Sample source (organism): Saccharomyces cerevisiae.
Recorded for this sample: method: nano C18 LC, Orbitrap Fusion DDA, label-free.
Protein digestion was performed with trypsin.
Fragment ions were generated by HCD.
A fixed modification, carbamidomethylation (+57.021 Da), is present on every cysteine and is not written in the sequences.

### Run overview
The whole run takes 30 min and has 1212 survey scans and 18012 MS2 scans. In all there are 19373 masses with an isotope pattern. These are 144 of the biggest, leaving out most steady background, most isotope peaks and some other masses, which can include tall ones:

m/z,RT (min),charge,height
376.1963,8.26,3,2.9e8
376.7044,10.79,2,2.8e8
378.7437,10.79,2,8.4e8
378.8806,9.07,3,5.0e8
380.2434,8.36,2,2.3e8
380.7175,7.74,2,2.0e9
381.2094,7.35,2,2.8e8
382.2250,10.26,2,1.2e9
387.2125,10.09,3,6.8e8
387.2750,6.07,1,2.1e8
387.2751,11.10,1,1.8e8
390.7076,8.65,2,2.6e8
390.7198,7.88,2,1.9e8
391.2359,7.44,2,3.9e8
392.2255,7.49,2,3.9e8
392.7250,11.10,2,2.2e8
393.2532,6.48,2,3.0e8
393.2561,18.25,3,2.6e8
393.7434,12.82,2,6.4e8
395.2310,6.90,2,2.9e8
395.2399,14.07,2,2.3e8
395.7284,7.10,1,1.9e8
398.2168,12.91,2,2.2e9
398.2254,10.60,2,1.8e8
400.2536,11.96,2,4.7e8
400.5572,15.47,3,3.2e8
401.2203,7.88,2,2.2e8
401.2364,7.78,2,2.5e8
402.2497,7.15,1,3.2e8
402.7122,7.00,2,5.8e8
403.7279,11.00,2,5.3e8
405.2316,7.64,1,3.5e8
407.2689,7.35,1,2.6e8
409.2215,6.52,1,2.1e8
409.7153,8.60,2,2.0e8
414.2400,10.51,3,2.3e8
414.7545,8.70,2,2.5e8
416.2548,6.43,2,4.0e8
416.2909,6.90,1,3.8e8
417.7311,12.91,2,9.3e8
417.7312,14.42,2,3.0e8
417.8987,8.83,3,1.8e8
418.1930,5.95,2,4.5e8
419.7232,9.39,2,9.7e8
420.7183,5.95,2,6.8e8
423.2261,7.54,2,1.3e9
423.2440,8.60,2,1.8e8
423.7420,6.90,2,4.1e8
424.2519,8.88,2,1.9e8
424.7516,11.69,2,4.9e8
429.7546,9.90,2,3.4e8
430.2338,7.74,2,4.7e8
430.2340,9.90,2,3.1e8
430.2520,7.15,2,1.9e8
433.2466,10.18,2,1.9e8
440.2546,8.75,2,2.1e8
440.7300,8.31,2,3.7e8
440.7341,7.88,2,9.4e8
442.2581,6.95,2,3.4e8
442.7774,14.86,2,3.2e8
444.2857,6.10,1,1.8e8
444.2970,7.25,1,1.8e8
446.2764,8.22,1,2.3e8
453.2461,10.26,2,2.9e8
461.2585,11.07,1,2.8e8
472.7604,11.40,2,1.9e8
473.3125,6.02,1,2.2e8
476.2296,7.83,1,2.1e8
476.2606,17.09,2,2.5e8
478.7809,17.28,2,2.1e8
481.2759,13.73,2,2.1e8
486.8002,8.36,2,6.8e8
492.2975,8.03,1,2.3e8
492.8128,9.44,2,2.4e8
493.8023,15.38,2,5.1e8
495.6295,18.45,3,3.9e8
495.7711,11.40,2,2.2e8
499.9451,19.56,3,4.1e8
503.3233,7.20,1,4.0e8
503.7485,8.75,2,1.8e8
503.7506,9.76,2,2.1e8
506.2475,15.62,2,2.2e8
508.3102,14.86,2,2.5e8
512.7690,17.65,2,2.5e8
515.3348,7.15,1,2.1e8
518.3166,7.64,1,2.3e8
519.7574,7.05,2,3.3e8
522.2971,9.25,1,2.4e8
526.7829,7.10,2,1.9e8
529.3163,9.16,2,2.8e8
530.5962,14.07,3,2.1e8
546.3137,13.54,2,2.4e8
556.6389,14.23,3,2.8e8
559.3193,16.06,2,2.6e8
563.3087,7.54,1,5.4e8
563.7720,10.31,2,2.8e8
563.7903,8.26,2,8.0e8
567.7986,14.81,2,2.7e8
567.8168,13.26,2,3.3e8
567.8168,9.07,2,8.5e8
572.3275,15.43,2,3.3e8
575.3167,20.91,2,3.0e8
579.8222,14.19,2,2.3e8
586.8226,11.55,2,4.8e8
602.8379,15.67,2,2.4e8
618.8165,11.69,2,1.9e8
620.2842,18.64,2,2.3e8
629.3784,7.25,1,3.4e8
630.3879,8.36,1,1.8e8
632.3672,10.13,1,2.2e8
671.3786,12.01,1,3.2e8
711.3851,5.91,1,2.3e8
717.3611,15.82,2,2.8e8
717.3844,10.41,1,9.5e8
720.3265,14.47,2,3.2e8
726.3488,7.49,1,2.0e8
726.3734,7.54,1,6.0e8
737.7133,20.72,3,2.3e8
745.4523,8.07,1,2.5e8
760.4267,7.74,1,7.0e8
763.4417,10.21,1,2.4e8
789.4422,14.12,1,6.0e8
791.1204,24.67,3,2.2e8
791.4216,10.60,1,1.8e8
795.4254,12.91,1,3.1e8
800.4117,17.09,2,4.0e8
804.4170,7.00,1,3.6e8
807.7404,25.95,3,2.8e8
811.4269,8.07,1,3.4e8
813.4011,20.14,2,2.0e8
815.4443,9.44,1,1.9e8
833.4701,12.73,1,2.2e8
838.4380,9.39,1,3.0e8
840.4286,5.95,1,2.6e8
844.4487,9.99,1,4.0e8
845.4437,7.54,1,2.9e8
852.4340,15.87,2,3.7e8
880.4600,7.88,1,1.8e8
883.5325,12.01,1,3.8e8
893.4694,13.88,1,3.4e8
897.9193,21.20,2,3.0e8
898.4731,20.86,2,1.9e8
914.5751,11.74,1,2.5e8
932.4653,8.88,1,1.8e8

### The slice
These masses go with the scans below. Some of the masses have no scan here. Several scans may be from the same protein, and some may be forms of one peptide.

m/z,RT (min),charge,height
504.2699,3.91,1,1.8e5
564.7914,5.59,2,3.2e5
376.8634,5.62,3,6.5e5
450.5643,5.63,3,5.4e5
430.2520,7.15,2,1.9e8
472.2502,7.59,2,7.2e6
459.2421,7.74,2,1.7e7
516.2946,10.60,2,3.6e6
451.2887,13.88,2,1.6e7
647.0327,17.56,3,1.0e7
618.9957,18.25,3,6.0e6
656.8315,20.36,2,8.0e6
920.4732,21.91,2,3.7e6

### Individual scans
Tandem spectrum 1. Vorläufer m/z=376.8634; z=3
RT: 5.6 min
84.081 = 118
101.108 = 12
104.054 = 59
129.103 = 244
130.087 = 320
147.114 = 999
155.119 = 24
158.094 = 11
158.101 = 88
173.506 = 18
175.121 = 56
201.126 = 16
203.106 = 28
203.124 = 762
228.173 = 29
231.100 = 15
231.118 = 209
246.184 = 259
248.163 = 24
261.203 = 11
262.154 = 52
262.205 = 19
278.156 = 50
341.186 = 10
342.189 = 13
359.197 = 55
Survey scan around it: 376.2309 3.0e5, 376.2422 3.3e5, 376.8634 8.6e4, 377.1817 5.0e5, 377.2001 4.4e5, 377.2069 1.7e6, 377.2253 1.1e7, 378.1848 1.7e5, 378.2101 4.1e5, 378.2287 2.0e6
Peak annotations:
y1 +K: 147.114
y1-H2O: 129.103
y1-NH3: 130.087
a1: 101.108
immonium K-NH3: 84.081
Best candidate: KAEATGEAHSK - 0.60

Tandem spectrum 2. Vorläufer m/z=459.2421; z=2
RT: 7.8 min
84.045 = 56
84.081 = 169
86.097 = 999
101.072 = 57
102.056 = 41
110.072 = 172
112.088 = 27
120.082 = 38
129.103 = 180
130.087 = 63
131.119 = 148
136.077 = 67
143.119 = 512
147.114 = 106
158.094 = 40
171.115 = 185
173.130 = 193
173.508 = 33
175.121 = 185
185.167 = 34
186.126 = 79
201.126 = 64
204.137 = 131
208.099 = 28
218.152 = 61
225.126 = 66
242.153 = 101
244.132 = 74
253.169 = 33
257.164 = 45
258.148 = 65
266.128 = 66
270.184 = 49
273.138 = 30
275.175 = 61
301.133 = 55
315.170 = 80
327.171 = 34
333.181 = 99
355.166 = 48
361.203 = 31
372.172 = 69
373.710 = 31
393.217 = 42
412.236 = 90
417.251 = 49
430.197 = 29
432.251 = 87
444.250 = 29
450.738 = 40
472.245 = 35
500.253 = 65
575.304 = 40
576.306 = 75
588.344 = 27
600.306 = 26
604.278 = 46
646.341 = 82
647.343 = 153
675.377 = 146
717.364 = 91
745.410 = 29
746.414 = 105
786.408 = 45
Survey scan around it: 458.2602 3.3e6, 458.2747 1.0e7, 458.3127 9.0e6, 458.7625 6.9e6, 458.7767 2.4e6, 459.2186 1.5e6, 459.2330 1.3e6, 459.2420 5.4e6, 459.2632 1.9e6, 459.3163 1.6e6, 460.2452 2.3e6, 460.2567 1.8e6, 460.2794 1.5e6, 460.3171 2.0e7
Peak annotations:
y1 +R: 175.121
y3 +LE: 417.251
y6 +NDA: 717.364
b2 +SL: 201.126
b3 +N: 315.170
b4 +D: 430.197
y1-NH3: 158.094
a2: 173.130
immonium E-H2O: 84.045
immonium L/I: 86.097
immonium E: 102.056
immonium R-NH3: 112.088
Best candidate: SLNDALER - 0.65
Apparently also in the isolation window: GLVAYHQK (2+), giving y1 147.114, b2 171.115, b3 270.184, y2 275.175, y3 412.236, y4 575.304, y5 646.341, y6 745.410

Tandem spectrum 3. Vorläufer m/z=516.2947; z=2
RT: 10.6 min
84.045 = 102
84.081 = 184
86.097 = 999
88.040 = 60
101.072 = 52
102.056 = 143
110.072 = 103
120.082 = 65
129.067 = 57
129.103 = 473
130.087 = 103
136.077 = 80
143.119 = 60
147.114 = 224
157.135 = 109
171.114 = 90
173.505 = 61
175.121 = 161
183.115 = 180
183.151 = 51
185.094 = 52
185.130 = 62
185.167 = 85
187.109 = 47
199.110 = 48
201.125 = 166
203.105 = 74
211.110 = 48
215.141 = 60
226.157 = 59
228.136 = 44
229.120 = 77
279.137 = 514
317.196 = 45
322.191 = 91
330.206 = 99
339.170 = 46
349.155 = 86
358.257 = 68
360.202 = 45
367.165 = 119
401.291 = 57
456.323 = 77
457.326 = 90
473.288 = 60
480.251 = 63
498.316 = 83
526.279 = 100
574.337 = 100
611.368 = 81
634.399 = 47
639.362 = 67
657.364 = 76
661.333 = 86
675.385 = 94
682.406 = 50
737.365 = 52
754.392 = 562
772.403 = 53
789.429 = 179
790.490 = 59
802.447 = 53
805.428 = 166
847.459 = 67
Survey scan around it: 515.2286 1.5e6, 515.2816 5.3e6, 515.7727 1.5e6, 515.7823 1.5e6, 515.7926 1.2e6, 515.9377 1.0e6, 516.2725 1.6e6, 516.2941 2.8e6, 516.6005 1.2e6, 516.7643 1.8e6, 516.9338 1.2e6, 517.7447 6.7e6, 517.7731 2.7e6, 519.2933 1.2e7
Peak annotations:
y1 +R: 175.121
y3 +NA: 360.202
y4 +L: 473.288
y5 +T: 574.337
y6 +T: 675.385
y7 +N: 789.429
b2 +AG: 129.067
y7-NH3: 772.403
b4-NH3: 339.170
a2: 101.072
immonium L/I: 86.097
Best candidate: AGINTTLNAR with an M+1 precursor - 0.85

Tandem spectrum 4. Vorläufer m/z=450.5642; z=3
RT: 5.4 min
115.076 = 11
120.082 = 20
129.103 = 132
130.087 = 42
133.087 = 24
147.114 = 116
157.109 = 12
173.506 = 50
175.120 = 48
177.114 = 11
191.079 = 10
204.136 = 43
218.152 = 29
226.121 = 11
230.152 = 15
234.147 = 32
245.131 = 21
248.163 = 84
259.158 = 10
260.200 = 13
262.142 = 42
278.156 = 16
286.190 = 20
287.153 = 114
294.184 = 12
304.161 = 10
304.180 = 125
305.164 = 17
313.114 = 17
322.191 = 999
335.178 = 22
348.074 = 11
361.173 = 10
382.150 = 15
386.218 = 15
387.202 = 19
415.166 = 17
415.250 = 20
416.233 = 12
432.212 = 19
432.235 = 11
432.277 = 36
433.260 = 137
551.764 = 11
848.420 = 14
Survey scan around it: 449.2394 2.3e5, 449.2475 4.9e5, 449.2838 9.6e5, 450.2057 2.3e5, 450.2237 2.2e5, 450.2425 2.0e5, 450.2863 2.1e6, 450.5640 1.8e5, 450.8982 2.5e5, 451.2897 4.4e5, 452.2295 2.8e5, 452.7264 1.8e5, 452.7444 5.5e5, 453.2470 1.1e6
Peak annotations:
y1 +K: 147.114
y2 +T: 248.163
y8: 848.420
b12++: 551.764
y1-H2O: 129.103
y1-NH3: 130.087
y2-H2O: 230.152
Best candidate: KAGSSAGANKDDTK - 0.60

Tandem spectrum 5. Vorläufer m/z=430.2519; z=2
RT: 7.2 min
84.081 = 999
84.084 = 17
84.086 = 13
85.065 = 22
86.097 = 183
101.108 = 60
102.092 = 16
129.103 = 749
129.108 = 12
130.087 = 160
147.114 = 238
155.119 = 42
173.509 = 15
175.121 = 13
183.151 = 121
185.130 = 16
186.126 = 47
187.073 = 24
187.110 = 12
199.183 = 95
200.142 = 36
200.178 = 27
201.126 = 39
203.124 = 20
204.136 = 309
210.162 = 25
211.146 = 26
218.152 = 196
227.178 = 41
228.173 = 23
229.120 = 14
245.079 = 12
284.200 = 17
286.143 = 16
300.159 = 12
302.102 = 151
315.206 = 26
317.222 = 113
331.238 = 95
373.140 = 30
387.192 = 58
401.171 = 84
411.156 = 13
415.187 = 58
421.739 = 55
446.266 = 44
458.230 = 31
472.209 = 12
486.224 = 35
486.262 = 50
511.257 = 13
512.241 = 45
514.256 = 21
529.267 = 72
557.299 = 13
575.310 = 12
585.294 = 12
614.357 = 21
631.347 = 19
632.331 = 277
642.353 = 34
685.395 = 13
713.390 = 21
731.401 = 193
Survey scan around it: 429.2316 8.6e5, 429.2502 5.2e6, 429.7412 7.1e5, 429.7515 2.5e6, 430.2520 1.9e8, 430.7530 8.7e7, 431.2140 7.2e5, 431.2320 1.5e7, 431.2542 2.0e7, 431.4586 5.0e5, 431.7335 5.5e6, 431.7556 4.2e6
Peak annotations:
y1 +K: 147.114
y2 +A: 218.152
y3 +I: 331.238
y4 +D: 446.266
y5 +E: 575.310
y6 +G: 632.331
y7 +V: 731.401
b2 +KV: 228.173
b5 +GED: 529.267
b6 +I: 642.353
b7 +A: 713.390
y1-H2O: 129.103
y1-NH3: 130.087
y2-H2O: 200.142
y2-NH3: 201.126
y5-H2O: 557.299
b2-H2O: 210.162
b2-NH3: 211.146
b5-H2O: 511.257
b5-NH3: 512.241
a1: 101.108
a2: 200.178
a6: 614.357
a7: 685.395
prec-NH3++: 421.739
int(VGE): 286.143
int(DIA): 300.159
int(GED): 302.102
int(VGED): 401.171
int(GEDI): 415.187
immonium K-NH3: 84.081
immonium L/I: 86.097
Best candidate: KVGEDIAK - 0.99

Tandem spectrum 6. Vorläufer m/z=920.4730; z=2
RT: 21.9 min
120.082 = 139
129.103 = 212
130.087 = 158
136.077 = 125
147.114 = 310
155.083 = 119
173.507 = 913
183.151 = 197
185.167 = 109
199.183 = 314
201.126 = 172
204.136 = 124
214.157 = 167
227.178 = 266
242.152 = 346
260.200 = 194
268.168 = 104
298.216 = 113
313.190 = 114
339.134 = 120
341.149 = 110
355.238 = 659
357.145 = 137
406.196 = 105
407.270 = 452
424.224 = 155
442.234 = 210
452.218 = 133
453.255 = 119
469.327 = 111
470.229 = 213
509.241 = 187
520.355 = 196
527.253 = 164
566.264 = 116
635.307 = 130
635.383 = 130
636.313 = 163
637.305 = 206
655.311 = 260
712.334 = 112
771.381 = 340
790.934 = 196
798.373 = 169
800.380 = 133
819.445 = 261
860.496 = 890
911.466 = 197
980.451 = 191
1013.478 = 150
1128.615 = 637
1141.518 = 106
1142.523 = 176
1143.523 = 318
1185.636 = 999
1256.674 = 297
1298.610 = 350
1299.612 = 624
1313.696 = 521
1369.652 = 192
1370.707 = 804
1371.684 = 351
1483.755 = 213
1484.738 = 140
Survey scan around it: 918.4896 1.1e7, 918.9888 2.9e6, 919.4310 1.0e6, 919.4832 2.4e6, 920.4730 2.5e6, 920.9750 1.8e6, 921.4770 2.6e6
Peak annotations: nothing assigned
Best candidate: no confident match

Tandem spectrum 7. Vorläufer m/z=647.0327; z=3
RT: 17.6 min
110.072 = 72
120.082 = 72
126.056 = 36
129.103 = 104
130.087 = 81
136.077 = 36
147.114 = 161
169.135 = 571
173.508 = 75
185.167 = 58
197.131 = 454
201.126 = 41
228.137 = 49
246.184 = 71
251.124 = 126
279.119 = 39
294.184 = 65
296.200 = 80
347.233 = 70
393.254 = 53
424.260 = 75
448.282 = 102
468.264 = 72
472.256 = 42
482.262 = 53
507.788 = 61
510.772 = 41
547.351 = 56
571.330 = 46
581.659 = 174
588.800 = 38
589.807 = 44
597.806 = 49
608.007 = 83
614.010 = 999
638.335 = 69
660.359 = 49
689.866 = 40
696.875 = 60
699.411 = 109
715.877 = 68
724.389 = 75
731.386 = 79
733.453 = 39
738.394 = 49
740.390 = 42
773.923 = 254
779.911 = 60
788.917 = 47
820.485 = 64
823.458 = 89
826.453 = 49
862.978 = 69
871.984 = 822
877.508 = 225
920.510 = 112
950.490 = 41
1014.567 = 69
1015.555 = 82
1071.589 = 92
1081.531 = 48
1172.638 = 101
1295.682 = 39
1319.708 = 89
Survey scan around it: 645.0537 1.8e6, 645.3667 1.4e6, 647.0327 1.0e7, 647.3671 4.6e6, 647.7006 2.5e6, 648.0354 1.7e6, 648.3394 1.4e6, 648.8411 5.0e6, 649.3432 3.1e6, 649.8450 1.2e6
Peak annotations:
y1 +K: 147.114
y2 +V: 246.184
y3 +T: 347.233
y4 +T: 448.282
y5 +V: 547.351
y7 +SV: 733.453
y8 +S: 820.485
y9 +G: 877.508
y10 +H: 1014.567
y10++: 507.788
y11 +G: 1071.589
y12 +T: 1172.638
y13 +F: 1319.708
y13++: 660.359
y14++ +Q: 724.389
y15++ +V: 773.923
y16++ +V: 823.458
y17++ +P: 871.984
y17+++: 581.659
y18++ +P: 920.510
y18+++: 614.010
b2 +VP: 197.131
b3 +P: 294.184
b4 +V: 393.254
b14++: 696.875
y1-H2O: 129.103
y1-NH3: 130.087
y14-NH3++: 715.877
y17-H2O++: 862.978
b13-H2O++: 638.335
a2: 169.135
int(VT): 201.126
int(VQ): 228.137
int(PVV): 296.200
int(PVVQ): 424.260
int(PVVQF): 571.330
immonium H: 110.072
immonium F: 120.082
Best candidate: VPPVVQFTGHGSSVVTTVK - 0.99

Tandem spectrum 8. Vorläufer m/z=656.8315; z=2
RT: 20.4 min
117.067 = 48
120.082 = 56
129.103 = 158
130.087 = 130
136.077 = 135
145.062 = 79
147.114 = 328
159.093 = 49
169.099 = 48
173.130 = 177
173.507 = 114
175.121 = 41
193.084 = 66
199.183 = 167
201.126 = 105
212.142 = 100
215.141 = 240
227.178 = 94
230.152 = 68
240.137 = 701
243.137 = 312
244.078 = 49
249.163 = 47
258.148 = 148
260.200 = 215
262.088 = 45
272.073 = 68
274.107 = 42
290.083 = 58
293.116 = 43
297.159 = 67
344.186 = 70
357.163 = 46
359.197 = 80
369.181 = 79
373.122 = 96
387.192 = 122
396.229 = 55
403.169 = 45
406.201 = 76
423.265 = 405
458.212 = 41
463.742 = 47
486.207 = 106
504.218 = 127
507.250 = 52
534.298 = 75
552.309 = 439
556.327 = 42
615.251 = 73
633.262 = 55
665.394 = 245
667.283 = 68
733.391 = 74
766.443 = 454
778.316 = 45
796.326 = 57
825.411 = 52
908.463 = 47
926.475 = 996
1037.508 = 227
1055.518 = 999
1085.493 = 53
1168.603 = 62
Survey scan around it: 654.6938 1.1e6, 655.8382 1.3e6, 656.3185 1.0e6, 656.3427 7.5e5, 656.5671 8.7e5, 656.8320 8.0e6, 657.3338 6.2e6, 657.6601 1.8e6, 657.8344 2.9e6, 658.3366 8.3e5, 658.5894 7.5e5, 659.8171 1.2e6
Peak annotations:
y1 +K: 147.114
y2 +L: 260.200
y3 +Y: 423.265
y4 +E: 552.309
y5 +I: 665.394
y6 +T: 766.443
y7 +C: 926.475
y7++: 463.742
y8 +E: 1055.518
y9 +I: 1168.603
b2 +GS: 145.062
b3 +I: 258.148
b4 +E: 387.192
y1-H2O: 129.103
y1-NH3: 130.087
y4-H2O: 534.298
y7-H2O: 908.463
y8-H2O: 1037.508
b3-H2O: 240.137
b4-H2O: 369.181
a2: 117.067
a3: 230.152
a4: 359.197
int(SI-CO): 173.130
int(SI): 201.126
int(TI): 215.141
int(IE): 243.137
int(CT-H2O): 244.078
int(CT): 262.088
int(EC-H2O): 272.073
int(EC): 290.083
int(EY): 293.116
int(TIE): 344.186
int(IEC): 403.169
int(IEY): 406.201
int(IECT): 504.218
int(TIEY): 507.250
immonium Y: 136.077
Best candidate: GSIECTIEYLK - 0.99

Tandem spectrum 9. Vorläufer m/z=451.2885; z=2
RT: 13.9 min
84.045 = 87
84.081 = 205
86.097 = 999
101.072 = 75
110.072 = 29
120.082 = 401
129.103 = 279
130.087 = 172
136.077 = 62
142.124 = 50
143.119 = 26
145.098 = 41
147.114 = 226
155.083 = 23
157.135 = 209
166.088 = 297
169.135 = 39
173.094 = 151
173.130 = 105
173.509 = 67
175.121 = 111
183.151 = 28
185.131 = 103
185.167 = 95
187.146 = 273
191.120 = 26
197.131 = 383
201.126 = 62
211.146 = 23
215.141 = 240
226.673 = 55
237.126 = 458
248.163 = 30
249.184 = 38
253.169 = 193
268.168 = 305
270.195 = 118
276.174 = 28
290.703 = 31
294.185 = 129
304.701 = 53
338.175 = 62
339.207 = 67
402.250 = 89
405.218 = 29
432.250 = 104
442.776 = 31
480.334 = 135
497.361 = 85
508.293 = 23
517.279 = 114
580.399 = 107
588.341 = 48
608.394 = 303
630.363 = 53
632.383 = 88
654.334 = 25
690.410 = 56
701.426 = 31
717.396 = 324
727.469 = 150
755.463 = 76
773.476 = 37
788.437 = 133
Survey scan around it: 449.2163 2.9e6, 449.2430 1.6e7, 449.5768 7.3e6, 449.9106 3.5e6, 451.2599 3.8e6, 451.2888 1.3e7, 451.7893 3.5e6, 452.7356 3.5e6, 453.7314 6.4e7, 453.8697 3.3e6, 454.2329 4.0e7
Peak annotations: nothing assigned
Best candidate: no peptide assigned

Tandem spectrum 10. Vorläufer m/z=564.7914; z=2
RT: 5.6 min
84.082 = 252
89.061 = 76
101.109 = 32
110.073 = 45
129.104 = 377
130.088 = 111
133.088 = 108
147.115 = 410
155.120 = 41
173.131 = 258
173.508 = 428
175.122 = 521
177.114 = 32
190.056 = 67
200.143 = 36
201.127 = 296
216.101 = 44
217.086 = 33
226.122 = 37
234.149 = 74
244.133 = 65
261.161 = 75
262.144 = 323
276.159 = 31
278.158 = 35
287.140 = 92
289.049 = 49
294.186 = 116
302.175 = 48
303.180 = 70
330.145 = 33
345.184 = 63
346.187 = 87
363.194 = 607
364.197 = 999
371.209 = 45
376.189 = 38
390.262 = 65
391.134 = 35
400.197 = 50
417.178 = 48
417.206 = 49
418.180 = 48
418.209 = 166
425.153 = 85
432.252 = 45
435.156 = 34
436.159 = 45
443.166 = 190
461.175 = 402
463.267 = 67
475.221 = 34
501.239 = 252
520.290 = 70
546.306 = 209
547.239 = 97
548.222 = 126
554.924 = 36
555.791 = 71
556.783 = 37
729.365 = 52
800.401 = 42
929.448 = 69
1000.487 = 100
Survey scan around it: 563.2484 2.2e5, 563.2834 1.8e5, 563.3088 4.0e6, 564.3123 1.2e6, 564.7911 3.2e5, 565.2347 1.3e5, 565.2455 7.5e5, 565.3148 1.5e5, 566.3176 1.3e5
Peak annotations:
y1 +K: 147.115
y2 +S: 234.149
y3 +H: 371.209
y7: 729.365
y8 +A: 800.401
y9 +E: 929.448
y10 +A: 1000.487
b2 +KA: 200.143
y1-H2O: 129.104
y1-NH3: 130.088
a1: 101.109
prec-H2O++: 555.791
immonium K-NH3: 84.082
immonium H: 110.073
Best candidate: KAEATGEAHSK - 0.90

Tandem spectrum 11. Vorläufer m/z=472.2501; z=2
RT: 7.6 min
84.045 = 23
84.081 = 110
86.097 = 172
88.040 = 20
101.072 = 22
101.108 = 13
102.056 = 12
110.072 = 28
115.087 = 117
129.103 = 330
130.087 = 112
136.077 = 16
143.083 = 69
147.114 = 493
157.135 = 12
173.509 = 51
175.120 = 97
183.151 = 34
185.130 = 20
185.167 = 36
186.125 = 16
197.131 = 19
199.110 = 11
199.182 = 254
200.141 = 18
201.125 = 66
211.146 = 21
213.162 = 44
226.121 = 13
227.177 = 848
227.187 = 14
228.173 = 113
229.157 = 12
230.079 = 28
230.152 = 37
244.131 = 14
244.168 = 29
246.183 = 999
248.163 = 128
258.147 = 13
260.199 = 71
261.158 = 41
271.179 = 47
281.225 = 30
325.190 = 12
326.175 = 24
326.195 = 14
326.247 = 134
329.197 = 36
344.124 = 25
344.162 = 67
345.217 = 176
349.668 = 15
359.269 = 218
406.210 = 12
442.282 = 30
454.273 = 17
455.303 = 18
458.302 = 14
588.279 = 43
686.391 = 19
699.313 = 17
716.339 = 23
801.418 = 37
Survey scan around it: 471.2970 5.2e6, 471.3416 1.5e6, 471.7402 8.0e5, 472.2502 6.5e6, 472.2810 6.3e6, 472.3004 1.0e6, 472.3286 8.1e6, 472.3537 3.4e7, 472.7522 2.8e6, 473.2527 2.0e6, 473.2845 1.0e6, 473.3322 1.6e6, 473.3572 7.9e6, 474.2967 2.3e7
Peak annotations:
y1 +K: 147.114
y2 +T: 248.163
y3 +P: 345.217
y4 +I: 458.302
y6 +NN: 686.391
y7 +D: 801.418
b2 +AA: 143.083
y1-H2O: 129.103
y1-NH3: 130.087
y2-H2O: 230.152
a2: 115.087
int(NIP): 325.190
int(DNN): 344.124
immonium K-NH3: 84.081
immonium L/I: 86.097
immonium D: 88.040
immonium K: 101.108
Best candidate: AADNNIPTK - 0.99

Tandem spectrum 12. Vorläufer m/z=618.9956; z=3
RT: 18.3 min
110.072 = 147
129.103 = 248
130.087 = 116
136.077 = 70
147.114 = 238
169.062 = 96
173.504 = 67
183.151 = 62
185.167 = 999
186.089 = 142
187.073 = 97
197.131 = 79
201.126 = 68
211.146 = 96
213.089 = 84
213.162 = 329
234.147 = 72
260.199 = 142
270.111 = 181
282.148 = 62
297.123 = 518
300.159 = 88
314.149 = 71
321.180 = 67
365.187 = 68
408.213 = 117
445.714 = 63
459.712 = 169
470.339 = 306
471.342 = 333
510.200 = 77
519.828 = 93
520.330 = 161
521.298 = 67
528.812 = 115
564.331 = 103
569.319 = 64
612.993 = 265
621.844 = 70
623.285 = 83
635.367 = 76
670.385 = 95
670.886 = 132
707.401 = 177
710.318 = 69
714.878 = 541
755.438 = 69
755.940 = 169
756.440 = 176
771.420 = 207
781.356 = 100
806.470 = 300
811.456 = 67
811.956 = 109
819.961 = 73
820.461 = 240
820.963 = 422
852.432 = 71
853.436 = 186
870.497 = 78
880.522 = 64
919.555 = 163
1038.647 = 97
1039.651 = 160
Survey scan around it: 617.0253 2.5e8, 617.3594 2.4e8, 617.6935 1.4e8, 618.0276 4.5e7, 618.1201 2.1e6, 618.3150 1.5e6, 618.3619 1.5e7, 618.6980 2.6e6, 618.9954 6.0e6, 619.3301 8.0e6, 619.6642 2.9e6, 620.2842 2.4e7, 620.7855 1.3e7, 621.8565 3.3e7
Peak annotations:
y1 +K: 147.114
y2 +S: 234.147
y3 +S: 321.180
y4 +S: 408.213
y5 +I: 521.298
y7 +SV: 707.401
y8 +V: 806.470
y9 +I: 919.555
y10++ +H: 528.812
y11++ +A: 564.331
y12++ +D: 621.844
y14++ +GE: 714.878
y15++ +L: 771.420
b2 +QG: 186.089
b3 +Q: 314.149
y1-H2O: 129.103
y1-NH3: 130.087
b2-NH3: 169.062
b3-NH3: 297.123
b7-H2O: 710.318
b8-H2O: 781.356
b9-H2O++: 459.712
prec-H2O+++: 612.993
int(LGE-H2O): 282.148
int(LGE): 300.159
immonium H: 110.072
Best candidate: QGQLGEDAHIVSVISSSK - 0.99

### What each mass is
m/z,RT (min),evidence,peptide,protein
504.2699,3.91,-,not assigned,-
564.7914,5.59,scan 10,KAEATGEAHSK,YPR148C
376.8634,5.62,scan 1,KAEATGEAHSK (uncertain),"YPR148C, if the peptide is right"
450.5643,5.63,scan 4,KAGSSAGANKDDTK (uncertain),"EGD1, if the peptide is right"
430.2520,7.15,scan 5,KVGEDIAK,RPL12A
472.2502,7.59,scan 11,AADNNIPTK,ADE8
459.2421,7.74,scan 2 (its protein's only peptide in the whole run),SLNDALER (uncertain),"GCD14, if the peptide is right (rests on one peptide)"
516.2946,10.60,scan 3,AGINTTLNAR with an M+1 precursor,-
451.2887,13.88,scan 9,not assigned,-
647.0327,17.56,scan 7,VPPVVQFTGHGSSVVTTVK,AIP1
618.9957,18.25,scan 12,QGQLGEDAHIVSVISSSK,ADE8
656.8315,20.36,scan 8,GSIECTIEYLK,DLD3
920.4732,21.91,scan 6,not assigned,-

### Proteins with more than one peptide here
- Scans 11 and 12: 2 peptides of Phosphoribosylglycinamide formyltransferase (ADE8, P04161). These scans cover residues 24-41 and 49-57 of its 214 residues.